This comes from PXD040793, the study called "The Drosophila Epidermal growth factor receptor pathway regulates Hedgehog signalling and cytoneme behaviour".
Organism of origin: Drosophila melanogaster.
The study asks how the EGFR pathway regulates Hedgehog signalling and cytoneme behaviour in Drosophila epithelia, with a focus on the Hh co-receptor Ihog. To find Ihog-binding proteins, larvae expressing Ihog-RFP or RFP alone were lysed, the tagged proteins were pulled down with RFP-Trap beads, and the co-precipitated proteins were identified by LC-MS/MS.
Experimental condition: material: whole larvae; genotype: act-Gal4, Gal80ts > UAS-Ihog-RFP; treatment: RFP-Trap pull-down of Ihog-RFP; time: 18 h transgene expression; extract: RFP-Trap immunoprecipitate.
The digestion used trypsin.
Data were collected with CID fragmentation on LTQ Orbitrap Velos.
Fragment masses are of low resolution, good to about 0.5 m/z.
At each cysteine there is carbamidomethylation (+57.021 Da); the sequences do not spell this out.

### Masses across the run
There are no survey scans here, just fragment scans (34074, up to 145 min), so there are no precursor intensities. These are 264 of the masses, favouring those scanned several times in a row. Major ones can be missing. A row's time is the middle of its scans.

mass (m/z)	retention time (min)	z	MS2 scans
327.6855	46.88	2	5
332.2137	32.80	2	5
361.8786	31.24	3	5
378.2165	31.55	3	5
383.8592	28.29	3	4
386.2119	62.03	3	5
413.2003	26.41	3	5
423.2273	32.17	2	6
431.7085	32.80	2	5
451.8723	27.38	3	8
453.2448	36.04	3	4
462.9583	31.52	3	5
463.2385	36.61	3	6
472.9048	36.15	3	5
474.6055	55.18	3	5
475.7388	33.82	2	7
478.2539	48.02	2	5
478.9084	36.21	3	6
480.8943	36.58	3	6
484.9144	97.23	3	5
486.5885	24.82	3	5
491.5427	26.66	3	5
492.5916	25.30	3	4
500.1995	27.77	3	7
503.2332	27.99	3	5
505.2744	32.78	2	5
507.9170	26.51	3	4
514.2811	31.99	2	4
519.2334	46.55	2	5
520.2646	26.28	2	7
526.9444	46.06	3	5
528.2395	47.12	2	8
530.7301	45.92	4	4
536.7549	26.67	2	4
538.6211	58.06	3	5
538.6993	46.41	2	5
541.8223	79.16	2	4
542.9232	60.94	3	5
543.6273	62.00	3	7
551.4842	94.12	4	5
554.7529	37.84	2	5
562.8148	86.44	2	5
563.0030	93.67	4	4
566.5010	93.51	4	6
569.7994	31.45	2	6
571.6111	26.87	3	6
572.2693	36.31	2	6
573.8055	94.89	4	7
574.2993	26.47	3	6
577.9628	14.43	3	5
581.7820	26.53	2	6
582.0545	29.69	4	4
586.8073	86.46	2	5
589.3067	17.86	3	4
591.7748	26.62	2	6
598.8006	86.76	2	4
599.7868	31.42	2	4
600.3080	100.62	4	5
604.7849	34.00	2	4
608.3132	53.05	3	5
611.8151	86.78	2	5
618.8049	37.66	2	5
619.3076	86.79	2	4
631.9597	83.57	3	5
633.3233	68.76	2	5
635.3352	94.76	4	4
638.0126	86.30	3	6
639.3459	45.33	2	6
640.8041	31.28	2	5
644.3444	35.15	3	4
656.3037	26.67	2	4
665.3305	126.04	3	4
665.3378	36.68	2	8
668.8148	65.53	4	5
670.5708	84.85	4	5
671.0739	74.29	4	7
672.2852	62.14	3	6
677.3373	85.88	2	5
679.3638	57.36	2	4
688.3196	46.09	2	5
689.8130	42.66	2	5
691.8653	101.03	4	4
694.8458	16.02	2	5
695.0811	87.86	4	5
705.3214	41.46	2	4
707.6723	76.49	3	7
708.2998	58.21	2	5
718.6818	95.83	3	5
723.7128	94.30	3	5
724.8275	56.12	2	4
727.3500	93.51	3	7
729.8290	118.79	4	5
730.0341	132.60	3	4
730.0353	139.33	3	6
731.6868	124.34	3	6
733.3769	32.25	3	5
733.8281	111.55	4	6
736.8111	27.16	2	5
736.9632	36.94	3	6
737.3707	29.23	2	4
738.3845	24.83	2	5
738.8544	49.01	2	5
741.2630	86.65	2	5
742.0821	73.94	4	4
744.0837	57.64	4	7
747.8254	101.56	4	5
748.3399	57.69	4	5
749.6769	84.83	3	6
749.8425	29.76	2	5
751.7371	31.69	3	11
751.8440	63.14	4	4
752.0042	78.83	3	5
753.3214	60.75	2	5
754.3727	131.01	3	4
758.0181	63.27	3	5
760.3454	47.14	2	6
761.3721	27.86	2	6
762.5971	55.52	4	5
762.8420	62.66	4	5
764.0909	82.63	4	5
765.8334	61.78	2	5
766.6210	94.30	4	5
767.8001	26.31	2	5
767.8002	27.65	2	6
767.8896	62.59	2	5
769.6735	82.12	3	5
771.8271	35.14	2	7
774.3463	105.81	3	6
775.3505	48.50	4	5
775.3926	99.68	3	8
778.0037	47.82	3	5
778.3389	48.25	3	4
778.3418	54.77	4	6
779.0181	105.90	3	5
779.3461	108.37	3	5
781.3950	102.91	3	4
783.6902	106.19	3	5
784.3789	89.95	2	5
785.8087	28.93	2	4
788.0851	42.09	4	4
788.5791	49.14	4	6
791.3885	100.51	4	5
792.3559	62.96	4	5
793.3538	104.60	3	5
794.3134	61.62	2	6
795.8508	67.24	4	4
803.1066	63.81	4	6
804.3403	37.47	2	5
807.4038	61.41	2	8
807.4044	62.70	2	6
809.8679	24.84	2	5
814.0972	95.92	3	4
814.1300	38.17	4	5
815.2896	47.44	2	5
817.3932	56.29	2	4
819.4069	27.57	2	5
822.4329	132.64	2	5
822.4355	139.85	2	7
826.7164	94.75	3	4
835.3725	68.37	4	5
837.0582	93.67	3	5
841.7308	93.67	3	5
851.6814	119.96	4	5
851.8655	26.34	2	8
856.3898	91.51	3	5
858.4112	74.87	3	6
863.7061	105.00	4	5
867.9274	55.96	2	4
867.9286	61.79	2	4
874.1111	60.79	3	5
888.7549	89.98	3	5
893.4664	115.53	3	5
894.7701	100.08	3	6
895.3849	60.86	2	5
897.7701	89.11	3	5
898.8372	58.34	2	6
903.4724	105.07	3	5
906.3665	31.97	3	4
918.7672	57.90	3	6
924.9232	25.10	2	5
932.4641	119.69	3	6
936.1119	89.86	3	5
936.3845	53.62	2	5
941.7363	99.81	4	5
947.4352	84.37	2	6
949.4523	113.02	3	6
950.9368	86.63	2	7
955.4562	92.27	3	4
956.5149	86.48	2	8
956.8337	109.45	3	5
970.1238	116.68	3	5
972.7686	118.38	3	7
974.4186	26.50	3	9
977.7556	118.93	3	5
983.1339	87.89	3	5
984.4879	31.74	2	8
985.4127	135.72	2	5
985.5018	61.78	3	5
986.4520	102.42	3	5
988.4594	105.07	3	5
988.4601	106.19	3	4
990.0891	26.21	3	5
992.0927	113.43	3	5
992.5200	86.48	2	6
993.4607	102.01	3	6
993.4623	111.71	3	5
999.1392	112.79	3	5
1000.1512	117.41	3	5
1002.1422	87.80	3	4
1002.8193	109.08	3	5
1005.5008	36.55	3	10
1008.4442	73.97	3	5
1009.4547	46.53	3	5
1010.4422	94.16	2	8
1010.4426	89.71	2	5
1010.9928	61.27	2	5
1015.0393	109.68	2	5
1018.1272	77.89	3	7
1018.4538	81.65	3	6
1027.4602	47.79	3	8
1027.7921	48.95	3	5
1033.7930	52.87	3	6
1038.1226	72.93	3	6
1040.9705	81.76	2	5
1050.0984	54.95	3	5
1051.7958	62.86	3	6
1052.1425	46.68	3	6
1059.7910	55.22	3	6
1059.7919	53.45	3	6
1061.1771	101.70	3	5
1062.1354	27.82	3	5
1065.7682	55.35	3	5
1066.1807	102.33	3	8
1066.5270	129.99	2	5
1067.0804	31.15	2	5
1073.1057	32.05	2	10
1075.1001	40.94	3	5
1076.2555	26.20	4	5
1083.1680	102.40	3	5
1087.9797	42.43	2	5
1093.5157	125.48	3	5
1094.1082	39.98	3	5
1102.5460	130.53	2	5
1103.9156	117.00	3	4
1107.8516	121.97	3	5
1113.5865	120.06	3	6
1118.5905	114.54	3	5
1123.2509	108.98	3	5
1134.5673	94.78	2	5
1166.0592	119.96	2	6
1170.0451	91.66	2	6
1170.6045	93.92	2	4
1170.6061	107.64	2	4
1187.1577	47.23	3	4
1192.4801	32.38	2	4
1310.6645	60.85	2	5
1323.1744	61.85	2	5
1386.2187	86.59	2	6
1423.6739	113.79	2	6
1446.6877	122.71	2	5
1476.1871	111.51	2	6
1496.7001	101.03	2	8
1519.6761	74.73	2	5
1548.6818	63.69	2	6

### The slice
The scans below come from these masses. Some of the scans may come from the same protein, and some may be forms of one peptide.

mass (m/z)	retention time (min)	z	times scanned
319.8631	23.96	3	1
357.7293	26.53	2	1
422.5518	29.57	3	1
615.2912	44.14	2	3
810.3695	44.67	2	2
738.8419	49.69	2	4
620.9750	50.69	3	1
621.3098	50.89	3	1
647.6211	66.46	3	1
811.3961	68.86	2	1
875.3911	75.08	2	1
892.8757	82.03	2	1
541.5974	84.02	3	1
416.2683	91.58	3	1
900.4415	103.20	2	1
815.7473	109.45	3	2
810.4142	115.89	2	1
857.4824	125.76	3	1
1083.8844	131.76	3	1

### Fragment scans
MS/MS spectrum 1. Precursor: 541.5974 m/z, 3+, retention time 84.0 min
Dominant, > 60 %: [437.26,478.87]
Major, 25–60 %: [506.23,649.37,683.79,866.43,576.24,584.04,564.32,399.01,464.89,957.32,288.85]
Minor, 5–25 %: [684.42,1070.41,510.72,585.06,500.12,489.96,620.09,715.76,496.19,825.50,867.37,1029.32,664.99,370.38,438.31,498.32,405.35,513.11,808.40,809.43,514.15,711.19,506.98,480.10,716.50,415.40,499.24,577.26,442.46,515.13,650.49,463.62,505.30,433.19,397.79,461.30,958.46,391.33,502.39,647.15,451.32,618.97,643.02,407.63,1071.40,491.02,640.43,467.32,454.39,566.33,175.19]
Match: QQSLHYGCLVFDR, 99%
Protein: Mannose-1-phosphate guanylyltransferase regulatory subunit alpha (Gmppa, Q8SXU3)
Fragment annotation:
- 175.19: y1
- 370.38: b6-H2O^2+
- 405.35: y6^2+
- 407.63: b7^2+
- 437.26: y3
- 438.31: y3 isotope
- 478.87: b8-H2O^2+
- 506.23: y8-H2O^2+
- 576.24: b5-H2O
- 577.26: b5-H2O isotope
- 584.04: y9^2+
- 640.43: y10^2+
- 649.37: y5
- 650.49: y5 isotope
- 683.79: y11^2+
- 866.43: y7
- 867.37: y7 isotope
- 1029.32: y8

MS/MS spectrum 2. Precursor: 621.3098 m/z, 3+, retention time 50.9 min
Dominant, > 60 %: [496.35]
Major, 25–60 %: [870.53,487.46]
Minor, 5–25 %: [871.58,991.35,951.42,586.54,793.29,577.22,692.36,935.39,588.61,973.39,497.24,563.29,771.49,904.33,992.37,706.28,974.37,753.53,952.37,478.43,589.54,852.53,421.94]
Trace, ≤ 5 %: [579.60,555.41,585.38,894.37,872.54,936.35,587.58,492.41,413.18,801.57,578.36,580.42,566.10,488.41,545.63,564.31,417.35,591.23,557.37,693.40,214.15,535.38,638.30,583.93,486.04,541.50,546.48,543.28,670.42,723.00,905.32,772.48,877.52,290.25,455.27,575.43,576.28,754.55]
Match: LKAELDTVPTSECNQR at M+1, 99%
Protein: Melanization protease 1 (MP1, A0A126GUP6)
Fragment annotation:
- 214.15: a2
- 487.46: y8-H2O^2+
- 496.35: y8^2+
- 555.41: b5
- 577.22: y4
- 670.42: b6
- 706.28: y5
- 771.49: b7
- 772.48: b7 isotope
- 793.29: y6
- 870.53: b8
- 871.58: b8 isotope
- 894.37: y7
- 991.35: y8
- 992.37: y8 isotope

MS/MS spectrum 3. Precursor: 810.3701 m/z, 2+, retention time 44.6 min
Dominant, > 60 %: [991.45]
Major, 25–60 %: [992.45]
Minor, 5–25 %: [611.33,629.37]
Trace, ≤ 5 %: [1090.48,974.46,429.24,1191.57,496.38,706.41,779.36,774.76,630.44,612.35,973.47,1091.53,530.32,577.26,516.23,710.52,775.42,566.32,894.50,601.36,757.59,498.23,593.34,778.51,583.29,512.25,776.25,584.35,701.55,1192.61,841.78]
Match: AELDTVPTSECNQR, 99%
Protein: Melanization protease 1 (MP1, A0A126GUP6)
Fragment annotation:
- 429.24: b4
- 496.38: y8^2+
- 611.33: b6-H2O
- 612.35: b6-H2O isotope
- 629.37: b6
- 630.44: b6 isotope
- 706.41: y5
- 974.46: y8-NH3
- 991.45: y8
- 992.45: y8 isotope
- 1090.48: y9
- 1091.53: y9 isotope
- 1191.57: y10
- 1192.61: y10 isotope

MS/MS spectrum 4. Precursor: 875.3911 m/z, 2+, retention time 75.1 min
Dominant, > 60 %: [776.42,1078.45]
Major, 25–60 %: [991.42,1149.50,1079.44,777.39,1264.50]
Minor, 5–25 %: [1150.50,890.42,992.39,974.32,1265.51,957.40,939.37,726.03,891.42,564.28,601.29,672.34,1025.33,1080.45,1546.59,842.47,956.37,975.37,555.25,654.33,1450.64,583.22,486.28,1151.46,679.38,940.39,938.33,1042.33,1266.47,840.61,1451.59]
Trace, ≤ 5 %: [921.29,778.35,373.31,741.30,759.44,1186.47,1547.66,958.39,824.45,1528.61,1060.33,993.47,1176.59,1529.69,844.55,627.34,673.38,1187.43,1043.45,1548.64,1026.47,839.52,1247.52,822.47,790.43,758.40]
Match: LGEWDASTNPDCTVGK, 99%
Protein: Melanization protease 1 (MP1, A0A126GUP6)
Fragment annotation:
- 486.28: b4
- 564.28: y5
- 583.22: b5-H2O
- 601.29: b5
- 654.33: b6-H2O
- 672.34: b6
- 673.38: b6 isotope
- 679.38: y6
- 726.03: y13^2+
- 741.30: b7-H2O
- 758.40: y7-H2O
- 776.42: y7
- 777.39: y7 isotope
- 790.43: y14^2+
- 842.47: b8-H2O
- 890.42: y8
- 891.42: y8 isotope
- 956.37: b9-H2O
- 957.40: b9-NH3
- 958.39: b9-NH3 isotope
- 974.32: b9
- 975.37: b9 isotope
- 991.42: y9
- 992.39: y9 isotope
- 1078.45: y10
- 1079.44: y10 isotope
- 1149.50: y11
- 1150.50: y11 isotope
- 1186.47: b11
- 1187.43: b11 isotope
- 1247.52: y12-NH3
- 1264.50: y12
- 1265.51: y12 isotope
- 1450.64: y13
- 1451.59: y13 isotope
- 1528.61: b14-H2O
- 1546.59: b14
- 1547.66: b14 isotope

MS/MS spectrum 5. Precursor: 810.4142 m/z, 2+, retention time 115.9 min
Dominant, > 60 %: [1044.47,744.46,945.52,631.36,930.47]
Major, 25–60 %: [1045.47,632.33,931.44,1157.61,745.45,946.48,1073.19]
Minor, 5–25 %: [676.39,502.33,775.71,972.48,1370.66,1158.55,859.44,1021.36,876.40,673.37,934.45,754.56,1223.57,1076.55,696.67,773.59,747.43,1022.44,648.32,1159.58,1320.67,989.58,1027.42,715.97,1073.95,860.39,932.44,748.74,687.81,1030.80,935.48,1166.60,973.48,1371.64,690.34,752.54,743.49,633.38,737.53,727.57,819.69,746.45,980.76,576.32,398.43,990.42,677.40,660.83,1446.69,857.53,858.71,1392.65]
Match: VEAYLNWIENNVR, 99%
Protein: Melanization protease 1 (MP1, A0A126GUP6)
Fragment annotation:
- 502.33: y4
- 576.32: b5
- 631.36: y5
- 632.33: y5 isotope
- 660.83: y10^2+
- 673.37: b6-NH3
- 690.34: b6
- 744.46: y6
- 745.45: y6 isotope
- 859.44: b7-NH3
- 860.39: b7-NH3 isotope
- 876.40: b7
- 930.47: y7
- 931.44: y7 isotope
- 972.48: b8-NH3
- 973.48: b8-NH3 isotope
- 989.58: b8
- 990.42: b8 isotope
- 1044.47: y8
- 1045.47: y8 isotope
- 1157.61: y9
- 1158.55: y9 isotope
- 1320.67: y10

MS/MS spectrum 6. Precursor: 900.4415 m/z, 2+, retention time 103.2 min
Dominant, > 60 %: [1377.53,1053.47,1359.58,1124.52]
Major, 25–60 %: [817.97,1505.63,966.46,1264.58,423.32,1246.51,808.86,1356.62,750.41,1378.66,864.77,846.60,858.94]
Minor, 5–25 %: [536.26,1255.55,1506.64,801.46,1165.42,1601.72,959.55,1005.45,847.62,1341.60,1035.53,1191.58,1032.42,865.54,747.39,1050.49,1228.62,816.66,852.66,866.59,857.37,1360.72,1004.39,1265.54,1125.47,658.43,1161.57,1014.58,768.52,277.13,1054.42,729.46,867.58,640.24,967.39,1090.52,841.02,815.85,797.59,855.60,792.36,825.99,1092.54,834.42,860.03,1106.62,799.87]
Match: no reliable match

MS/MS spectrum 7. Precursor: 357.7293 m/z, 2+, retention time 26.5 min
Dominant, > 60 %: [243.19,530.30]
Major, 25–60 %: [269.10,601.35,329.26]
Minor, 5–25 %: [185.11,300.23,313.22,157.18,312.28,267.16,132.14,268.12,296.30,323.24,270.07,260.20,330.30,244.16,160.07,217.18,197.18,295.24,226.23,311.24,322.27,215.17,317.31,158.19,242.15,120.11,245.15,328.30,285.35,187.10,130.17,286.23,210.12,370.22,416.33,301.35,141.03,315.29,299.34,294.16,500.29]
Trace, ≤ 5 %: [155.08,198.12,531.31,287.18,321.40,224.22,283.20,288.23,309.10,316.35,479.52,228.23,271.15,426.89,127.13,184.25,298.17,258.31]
Match: LANVGIK, 95%
Protein: Mannose-1-phosphate guanylyltransferase regulatory subunit alpha (Gmppa, Q8SXU3)
Fragment annotation:
- 157.18: a2
- 185.11: b2
- 242.15: y2-H2O
- 243.19: y2-NH3
- 260.20: y2
- 300.23: y3-NH3
- 317.31: y3
- 416.33: y4
- 530.30: y5
- 531.31: y5 isotope
- 601.35: y6

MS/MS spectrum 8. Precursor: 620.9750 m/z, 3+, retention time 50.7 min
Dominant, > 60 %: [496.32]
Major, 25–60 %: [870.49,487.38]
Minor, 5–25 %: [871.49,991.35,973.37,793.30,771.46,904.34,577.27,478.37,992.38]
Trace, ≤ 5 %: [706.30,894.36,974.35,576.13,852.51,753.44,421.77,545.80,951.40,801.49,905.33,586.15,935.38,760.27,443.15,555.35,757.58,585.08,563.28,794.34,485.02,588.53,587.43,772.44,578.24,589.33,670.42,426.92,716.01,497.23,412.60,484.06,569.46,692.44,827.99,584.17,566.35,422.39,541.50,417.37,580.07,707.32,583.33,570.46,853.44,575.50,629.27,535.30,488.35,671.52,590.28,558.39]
Compared with scan 3, this peptide measures about 241.18 Da heavier. The peaks in common include that scan's y5, y8 and y8^2+. Shifted by that mass: scan 3's b4 to 670.42 (b6 here), b6 to 870.49 (b8 here).
Match: LKAELDTVPTSECNQR, 99%
Protein: Melanization protease 1 (MP1, A0A126GUP6)
Fragment annotation:
- 487.38: y8-H2O^2+
- 496.32: y8^2+
- 545.80: y9^2+
- 555.35: b5
- 577.27: y4
- 670.42: b6
- 706.30: y5
- 707.32: y5 isotope
- 753.44: b7-H2O
- 771.46: b7
- 772.44: b7 isotope
- 793.30: y6
- 794.34: y6 isotope
- 852.51: b8-H2O
- 870.49: b8
- 871.49: b8 isotope
- 894.36: y7
- 973.37: y8-H2O
- 991.35: y8
- 992.38: y8 isotope

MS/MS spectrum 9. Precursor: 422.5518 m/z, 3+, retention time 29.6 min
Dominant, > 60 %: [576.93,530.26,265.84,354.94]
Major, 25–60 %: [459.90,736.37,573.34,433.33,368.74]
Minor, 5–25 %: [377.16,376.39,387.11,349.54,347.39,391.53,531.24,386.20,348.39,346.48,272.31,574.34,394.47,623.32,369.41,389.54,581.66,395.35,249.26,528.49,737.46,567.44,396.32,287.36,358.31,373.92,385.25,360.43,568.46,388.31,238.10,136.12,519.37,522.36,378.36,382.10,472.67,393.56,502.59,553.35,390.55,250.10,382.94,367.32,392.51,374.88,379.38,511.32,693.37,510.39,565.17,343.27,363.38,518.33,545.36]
Match: IPHPQYPGNSR, 99%
Protein: Melanization protease 1 (MP1, A0A126GUP6)
Fragment annotation:
- 136.12: immonium Y
- 265.84: y5^2+
- 287.36: b5^2+
- 347.39: y6^2+
- 358.31: y3-H2O
- 368.74: b6^2+
- 376.39: y3
- 385.25: y10^3+
- 433.33: y4
- 459.90: y8^2+
- 528.49: y9^2+
- 530.26: y5
- 531.24: y5 isotope
- 573.34: b5
- 574.34: b5 isotope
- 576.93: y10^2+
- 693.37: y6
- 736.37: b6
- 737.46: b6 isotope

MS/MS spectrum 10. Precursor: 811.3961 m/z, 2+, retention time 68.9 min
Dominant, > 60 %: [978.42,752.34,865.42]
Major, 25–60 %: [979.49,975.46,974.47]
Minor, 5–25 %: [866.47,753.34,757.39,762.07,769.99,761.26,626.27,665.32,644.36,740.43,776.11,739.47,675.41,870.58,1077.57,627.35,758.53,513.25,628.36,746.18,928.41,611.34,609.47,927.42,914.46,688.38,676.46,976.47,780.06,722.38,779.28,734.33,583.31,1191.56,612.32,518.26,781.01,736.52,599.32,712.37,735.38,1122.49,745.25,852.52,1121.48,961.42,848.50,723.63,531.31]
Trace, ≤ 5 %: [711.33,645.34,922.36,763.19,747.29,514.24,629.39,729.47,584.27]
Match: unknown

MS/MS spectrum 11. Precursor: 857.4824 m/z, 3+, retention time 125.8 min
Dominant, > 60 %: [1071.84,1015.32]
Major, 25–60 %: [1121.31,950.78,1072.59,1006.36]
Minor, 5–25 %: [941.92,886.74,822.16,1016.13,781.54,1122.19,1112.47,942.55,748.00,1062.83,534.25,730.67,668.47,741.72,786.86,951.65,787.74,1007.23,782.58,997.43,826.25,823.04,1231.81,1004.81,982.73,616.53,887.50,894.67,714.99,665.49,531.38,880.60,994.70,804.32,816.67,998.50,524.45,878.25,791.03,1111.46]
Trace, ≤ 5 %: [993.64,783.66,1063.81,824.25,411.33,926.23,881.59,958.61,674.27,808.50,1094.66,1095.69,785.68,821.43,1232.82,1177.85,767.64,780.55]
Match: ESIVLEQAQILDHTLVLHSIVGR, 99%
Protein: Mannose-1-phosphate guanylyltransferase regulatory subunit alpha (Gmppa, Q8SXU3)
Fragment annotation:
- 531.38: y5
- 616.53: y11^2+
- 668.47: y6
- 730.67: y13^2+
- 748.00: y20^3+
- 781.54: y7
- 782.58: y7 isotope
- 786.86: y14^2+
- 880.60: y8
- 886.74: y16^2+ or b16-H2O^2+
- 950.78: y17^2+
- 993.64: y9
- 1015.32: y18^2+
- 1062.83: y19-H2O^2+
- 1071.84: y19^2+
- 1121.31: y20^2+
- 1177.85: y21^2+
- 1231.81: y11
- 1232.82: y11 isotope

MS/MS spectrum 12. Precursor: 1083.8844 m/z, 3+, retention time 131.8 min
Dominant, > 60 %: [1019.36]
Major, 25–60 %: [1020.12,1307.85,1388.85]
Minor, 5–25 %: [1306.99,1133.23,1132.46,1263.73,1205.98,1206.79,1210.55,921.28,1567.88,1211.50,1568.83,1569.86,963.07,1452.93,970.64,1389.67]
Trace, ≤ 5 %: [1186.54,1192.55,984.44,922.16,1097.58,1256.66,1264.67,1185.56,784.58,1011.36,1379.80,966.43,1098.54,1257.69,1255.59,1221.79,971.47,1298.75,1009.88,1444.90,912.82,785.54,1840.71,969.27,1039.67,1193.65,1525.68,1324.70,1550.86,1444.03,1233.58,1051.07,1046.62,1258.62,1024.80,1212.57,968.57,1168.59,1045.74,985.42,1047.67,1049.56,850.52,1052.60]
Match: DEVQYSDFILPVCLPTLASQHNN[Deamidated]IFLGR at M+2, 45% or DEVQYSDFILPVCLPTLASQHNNIFLGR at M+3, 25% or DEVQYSDFILPVCLPTLASQHN[Deamidated]NIFLGR at M+2, 20%
Either deamidation, or the instrument picked a heavier isotope.
Protein: Melanization protease 1 (MP1, A0A126GUP6)
Fragment annotation, taking the likeliest candidate:
- 921.28: y16^2+
- 966.43: b8-H2O
- 984.44: b8
- 985.42: b8 isotope
- 1019.36: y18^2+
- 1097.58: b9
- 1098.54: b9 isotope
- 1132.46: y20^2+
- 1186.54: y10
- 1192.55: b10-H2O
- 1205.98: y21^2+
- 1210.55: b10
- 1211.50: b10 isotope
- 1263.73: y22^2+
- 1306.99: y23^2+
- 1388.85: y24^2+
- 1550.86: y14-H2O

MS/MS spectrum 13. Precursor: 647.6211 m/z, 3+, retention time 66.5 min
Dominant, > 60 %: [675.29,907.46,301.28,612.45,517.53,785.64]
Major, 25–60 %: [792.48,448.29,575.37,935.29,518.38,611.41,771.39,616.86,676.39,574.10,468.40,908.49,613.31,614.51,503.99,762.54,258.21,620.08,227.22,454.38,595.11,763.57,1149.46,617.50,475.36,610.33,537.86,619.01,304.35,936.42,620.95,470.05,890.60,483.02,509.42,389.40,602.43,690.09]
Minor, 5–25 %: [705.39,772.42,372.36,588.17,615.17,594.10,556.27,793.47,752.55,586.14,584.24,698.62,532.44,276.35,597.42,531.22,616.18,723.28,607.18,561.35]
Match: RDCNEPYVDYPVEER, 99%
Protein: Melanization protease 1 (MP1, A0A126GUP6)
Fragment annotation:
- 304.35: y2
- 454.38: y7^2+
- 468.40: b7^2+
- 503.99: y8^2+
- 532.44: y4
- 575.37: b9^2+
- 675.29: b5
- 676.39: b5 isotope
- 698.62: y11^2+
- 705.39: b11^2+
- 792.48: y6
- 793.47: y6 isotope
- 907.46: y7
- 908.49: y7 isotope
- 935.29: b7
- 936.42: b7 isotope
- 1149.46: b9

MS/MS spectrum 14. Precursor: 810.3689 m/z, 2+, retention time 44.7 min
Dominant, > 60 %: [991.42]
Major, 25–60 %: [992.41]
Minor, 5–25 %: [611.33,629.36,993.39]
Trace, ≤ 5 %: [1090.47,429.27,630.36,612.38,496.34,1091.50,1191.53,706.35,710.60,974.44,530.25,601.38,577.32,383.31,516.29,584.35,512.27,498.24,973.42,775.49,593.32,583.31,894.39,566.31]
The same precursor as scan 3 and at about the same time. Shared peaks include that scan's b4, b6, y5, y8, y8^2+ and y9.
Match: AELDTVPTSECNQR, 99%
Protein: Melanization protease 1 (MP1, A0A126GUP6)
Fragment annotation:
- 429.27: b4
- 496.34: y8^2+
- 512.27: b5-H2O
- 577.32: y4
- 611.33: b6-H2O
- 612.38: b6-H2O isotope
- 629.36: b6
- 630.36: b6 isotope
- 706.35: y5
- 991.42: y8
- 992.41: y8 isotope
- 1090.47: y9
- 1091.50: y9 isotope

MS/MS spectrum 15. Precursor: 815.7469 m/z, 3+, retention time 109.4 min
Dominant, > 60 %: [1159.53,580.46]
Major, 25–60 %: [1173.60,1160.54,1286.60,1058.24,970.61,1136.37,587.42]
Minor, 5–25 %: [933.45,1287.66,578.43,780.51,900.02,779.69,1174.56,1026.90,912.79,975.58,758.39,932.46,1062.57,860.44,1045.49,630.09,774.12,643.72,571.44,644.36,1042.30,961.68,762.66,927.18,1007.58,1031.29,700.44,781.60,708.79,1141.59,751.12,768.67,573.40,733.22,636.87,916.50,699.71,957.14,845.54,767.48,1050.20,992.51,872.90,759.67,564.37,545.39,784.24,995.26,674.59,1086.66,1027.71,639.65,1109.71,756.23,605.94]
Match: YVLTAAHCVSAIPSDWELTGVR, 99%
Protein: Melanization protease 1 (MP1, A0A126GUP6)
Fragment annotation:
- 545.39: y5
- 578.43: b11-H2O^2+
- 580.46: y10^2+
- 587.42: b11^2+
- 636.87: y11^2+
- 643.72: b12^2+
- 845.54: y15^2+
- 860.44: y7
- 916.50: b8
- 975.58: y8
- 1007.58: b18^2+
- 1045.49: y9-NH3
- 1058.24: b19^2+
- 1062.57: y9
- 1086.66: b20^2+
- 1136.37: b21^2+
- 1159.53: y10
- 1160.54: y10 isotope
- 1173.60: b11
- 1174.56: b11 isotope
- 1286.60: b12
- 1287.66: b12 isotope

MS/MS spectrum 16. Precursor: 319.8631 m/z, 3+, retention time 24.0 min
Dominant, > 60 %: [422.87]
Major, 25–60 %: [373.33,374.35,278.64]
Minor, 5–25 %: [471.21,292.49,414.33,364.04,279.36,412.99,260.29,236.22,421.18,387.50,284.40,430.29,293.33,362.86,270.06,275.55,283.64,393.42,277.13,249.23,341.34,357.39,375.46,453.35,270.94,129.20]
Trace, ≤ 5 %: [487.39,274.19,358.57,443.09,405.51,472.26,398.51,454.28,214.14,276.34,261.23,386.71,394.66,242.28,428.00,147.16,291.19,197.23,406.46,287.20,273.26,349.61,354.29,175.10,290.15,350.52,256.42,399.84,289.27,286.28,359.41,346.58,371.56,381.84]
Match: KLNDLNIK, 98%
Protein: LD43457p (CG12183, Q7K4E0)
Fragment annotation:
- 147.16: y1
- 236.22: b4^2+
- 260.29: y2
- 471.21: b4
- 472.26: b4 isotope
- 487.39: y4

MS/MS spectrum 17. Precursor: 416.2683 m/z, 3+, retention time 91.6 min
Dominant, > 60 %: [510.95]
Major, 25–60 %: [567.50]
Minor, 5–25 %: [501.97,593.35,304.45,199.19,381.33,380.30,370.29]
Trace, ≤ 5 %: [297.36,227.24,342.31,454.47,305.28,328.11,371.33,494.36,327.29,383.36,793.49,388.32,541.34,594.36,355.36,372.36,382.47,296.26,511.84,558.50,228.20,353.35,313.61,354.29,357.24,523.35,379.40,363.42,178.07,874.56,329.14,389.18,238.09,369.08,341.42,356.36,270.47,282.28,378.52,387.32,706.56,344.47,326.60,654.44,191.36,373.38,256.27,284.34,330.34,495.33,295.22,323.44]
Match: ILLNSIVLPHK, 99%
Protein: Mannose-1-phosphate guanylyltransferase regulatory subunit alpha (Gmppa, Q8SXU3)
Fragment annotation:
- 199.19: a2
- 227.24: b2
- 297.36: y5^2+
- 381.33: y3
- 382.47: y3 isotope
- 388.32: y7-H2O^2+
- 494.36: y4
- 495.33: y4 isotope
- 501.97: y9-H2O^2+
- 510.95: y9^2+
- 541.34: b5
- 567.50: y10^2+
- 593.35: y5
- 594.36: y5 isotope
- 793.49: y7

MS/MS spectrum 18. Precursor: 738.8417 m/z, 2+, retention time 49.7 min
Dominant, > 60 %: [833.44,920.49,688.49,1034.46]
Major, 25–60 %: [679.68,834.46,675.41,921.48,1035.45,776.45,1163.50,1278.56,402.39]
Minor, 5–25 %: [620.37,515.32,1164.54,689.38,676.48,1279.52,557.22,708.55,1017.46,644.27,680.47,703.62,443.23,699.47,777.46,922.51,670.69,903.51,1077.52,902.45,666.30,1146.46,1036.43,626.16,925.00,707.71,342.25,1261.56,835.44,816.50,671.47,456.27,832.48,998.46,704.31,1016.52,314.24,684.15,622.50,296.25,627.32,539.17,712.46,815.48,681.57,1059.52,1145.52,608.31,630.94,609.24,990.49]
Match: TPDENSGTCINLR, 99%
Protein: Melanization protease 1 (MP1, A0A126GUP6)
Fragment annotation:
- 296.25: b3-H2O
- 314.24: b3
- 402.39: y3
- 443.23: b4
- 515.32: y4
- 539.17: b5-H2O
- 557.22: b5
- 626.16: b6-H2O
- 630.94: y11-H2O^2+
- 644.27: b6
- 675.41: y5
- 676.48: y5 isotope
- 684.15: b7-NH3
- 688.49: y12^2+
- 776.45: y6
- 777.46: y6 isotope
- 815.48: y7-H2O
- 816.50: y7-NH3
- 833.44: y7
- 834.46: y7 isotope
- 902.45: y8-H2O
- 903.51: y8-NH3
- 920.49: y8
- 921.48: y8 isotope
- 1016.52: y9-H2O
- 1017.46: y9-NH3
- 1034.46: y9
- 1035.45: y9 isotope
- 1145.52: y10-H2O
- 1163.50: y10
- 1164.54: y10 isotope
- 1261.56: y11-NH3
- 1278.56: y11
- 1279.52: y11 isotope

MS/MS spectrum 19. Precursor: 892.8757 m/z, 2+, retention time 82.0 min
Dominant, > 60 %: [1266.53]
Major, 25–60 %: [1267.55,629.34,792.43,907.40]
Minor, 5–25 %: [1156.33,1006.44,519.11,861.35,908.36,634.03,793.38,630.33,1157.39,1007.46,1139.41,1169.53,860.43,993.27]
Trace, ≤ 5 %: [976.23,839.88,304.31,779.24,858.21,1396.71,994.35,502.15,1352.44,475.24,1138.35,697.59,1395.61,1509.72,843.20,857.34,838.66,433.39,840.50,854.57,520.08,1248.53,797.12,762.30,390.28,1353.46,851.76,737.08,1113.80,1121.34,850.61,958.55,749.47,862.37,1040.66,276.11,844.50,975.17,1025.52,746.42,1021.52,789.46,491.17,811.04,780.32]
Relative to scan 13, the neutral mass is about 156.10 Da lighter. The peaks in common include that scan's y6 and y7. Moved by the same mass: that scan's b5 to 519.11 (b4 here), b7 to 779.24 (b6 here), b9 to 993.27 (b8 here).
Match: DCNEPYVDYPVEER, 99%
Protein: Melanization protease 1 (MP1, A0A126GUP6)
Fragment annotation:
- 276.11: b2
- 491.17: a4
- 502.15: b4-NH3
- 519.11: b4
- 520.08: b4 isotope
- 629.34: y5
- 630.33: y5 isotope
- 634.03: y10^2+
- 762.30: b6-NH3
- 779.24: b6
- 780.32: b6 isotope
- 792.43: y6
- 793.38: y6 isotope
- 860.43: b7-H2O
- 861.35: b7-NH3
- 862.37: b7-NH3 isotope
- 907.40: y7
- 908.36: y7 isotope
- 976.23: b8-NH3
- 993.27: b8
- 994.35: b8 isotope
- 1006.44: y8
- 1007.46: y8 isotope
- 1138.35: b9-H2O
- 1139.41: b9-NH3
- 1156.33: b9
- 1157.39: b9 isotope
- 1169.53: y9
- 1248.53: y10-H2O
- 1266.53: y10
- 1267.55: y10 isotope
- 1352.44: b11
- 1353.46: b11 isotope
- 1395.61: y11
- 1509.72: y12

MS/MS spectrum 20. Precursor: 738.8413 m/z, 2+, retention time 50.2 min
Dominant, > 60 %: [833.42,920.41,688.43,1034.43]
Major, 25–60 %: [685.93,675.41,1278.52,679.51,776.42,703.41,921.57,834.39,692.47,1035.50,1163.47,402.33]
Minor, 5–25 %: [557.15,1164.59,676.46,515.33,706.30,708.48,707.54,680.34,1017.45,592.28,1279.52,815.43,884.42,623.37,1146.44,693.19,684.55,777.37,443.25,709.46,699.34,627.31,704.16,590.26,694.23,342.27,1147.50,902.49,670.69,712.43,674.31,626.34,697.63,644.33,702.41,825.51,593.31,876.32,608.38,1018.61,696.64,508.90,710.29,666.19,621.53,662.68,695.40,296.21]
The same precursor as scan 18. Recurring here: that scan's y5, y6, y7, y8, y9, y10, y11 and y12^2+.
Match: TPDENSGTCINLR, 99%
Protein: Melanization protease 1 (MP1, A0A126GUP6)
Fragment annotation:
- 402.33: y3
- 443.25: b4
- 515.33: y4
- 557.15: b5
- 644.33: b6
- 675.41: y5
- 676.46: y5 isotope
- 688.43: y12^2+
- 776.42: y6
- 777.37: y6 isotope
- 815.43: y7-H2O
- 833.42: y7
- 834.39: y7 isotope
- 920.41: y8
- 921.57: y8 isotope
- 1017.45: y9-NH3
- 1018.61: y9-NH3 isotope
- 1034.43: y9
- 1035.50: y9 isotope
- 1163.47: y10
- 1164.59: y10 isotope
- 1278.52: y11
- 1279.52: y11 isotope

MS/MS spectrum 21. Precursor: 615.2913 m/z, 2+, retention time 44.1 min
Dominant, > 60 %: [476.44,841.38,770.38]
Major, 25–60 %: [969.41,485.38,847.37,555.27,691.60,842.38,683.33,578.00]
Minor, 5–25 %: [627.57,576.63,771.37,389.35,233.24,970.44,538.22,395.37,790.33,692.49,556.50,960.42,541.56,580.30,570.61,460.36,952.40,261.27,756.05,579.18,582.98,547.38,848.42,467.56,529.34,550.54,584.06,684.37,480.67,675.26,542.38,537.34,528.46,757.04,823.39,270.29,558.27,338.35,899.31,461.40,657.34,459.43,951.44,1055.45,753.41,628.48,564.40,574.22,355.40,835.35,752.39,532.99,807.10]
Match: FLQASQCGYR, 99%
Protein: Melanization protease 1 (MP1, A0A126GUP6)
Fragment annotation:
- 233.24: a2
- 261.27: b2
- 338.35: y2
- 389.35: b3
- 395.37: y3
- 460.36: b4
- 485.38: y8^2+
- 529.34: b5-H2O
- 537.34: y4-H2O
- 538.22: y4-NH3
- 547.38: b5
- 555.27: y4
- 657.34: b6-H2O
- 675.26: b6
- 683.33: y5
- 684.37: y5 isotope
- 752.39: y6-H2O
- 753.41: y6-NH3
- 770.38: y6
- 771.37: y6 isotope
- 823.39: y7-H2O
- 835.35: b7
- 841.38: y7
- 842.38: y7 isotope
- 951.44: y8-H2O
- 952.40: y8-NH3
- 969.41: y8
- 970.44: y8 isotope
- 1055.45: b9

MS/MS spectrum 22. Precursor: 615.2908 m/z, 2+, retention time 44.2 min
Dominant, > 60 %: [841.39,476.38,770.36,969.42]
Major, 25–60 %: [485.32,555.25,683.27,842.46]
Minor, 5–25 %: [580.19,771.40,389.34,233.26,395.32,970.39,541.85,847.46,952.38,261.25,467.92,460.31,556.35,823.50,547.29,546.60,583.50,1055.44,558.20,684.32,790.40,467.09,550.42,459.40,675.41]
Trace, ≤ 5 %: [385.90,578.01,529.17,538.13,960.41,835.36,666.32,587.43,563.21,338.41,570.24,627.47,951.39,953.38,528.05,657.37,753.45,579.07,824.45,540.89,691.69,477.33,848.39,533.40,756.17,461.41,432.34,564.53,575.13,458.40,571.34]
Same precursor as scan 21 and at about the same time. Recurring here: that scan's b9, y3, y4, y5, y6, y7, y8 and y8^2+.
Match: FLQASQCGYR, 99%
Protein: Melanization protease 1 (MP1, A0A126GUP6)
Fragment annotation:
- 233.26: a2
- 261.25: b2
- 389.34: b3
- 395.32: y3
- 432.34: a4
- 460.31: b4
- 461.41: b4 isotope
- 476.38: y8-H2O^2+
- 485.32: y8^2+
- 541.85: y9^2+
- 547.29: b5
- 555.25: y4
- 556.35: y4 isotope
- 657.37: b6-H2O
- 666.32: y5-NH3
- 675.41: b6
- 683.27: y5
- 684.32: y5 isotope
- 770.36: y6
- 771.40: y6 isotope
- 835.36: b7
- 841.39: y7
- 842.46: y7 isotope
- 951.39: y8-H2O
- 952.38: y8-NH3
- 953.38: y8-NH3 isotope
- 969.42: y8
- 970.39: y8 isotope
- 1055.44: b9

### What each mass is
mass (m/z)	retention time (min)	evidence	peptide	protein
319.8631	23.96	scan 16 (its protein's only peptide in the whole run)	KLNDLNIK	LD43457p (Q7K4E0) (rests on one peptide)
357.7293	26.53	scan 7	LANVGIK	Gmppa
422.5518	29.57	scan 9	IPHPQYPGNSR	MP1
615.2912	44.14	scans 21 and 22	FLQASQCGYR	MP1
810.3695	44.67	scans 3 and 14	AELDTVPTSECNQR	MP1
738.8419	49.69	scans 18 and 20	TPDENSGTCINLR	MP1
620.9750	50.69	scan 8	LKAELDTVPTSECNQR	MP1
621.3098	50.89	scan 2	LKAELDTVPTSECNQR at M+1	MP1
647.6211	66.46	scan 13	RDCNEPYVDYPVEER	MP1
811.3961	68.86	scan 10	unknown	-
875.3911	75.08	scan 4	LGEWDASTNPDCTVGK	MP1
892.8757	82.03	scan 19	DCNEPYVDYPVEER	MP1
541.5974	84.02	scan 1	QQSLHYGCLVFDR	Gmppa
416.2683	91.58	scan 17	ILLNSIVLPHK	Gmppa
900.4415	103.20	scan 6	unknown	-
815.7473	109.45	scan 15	YVLTAAHCVSAIPSDWELTGVR	MP1
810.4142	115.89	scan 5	VEAYLNWIENNVR	MP1
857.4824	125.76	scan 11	ESIVLEQAQILDHTLVLHSIVGR	Gmppa
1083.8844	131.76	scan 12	DEVQYSDFILPVCLPTLASQHNN[Deamidated]IFLGR at M+2 (uncertain)	MP1

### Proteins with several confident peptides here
- Scans 1, 7, 11 and 17: 4 peptides of Mannose-1-phosphate guanylyltransferase regulatory subunit alpha (Gmppa, Q8SXU3). These scans cover residues 151-163, 282-288, 338-360 and 416-426 of its 438 residues.
- Scans 2, 3, 4, 5, 8, 9, 12, 13, 14, 15, 18, 19, 20, 21 and 22: 11 peptides of Melanization protease 1 (MP1, A0A126GUP6). These scans cover residues 31-43, 64-73, 177-214, 218-243, 256-283, 303-318 and 387-399 of its 400 residues.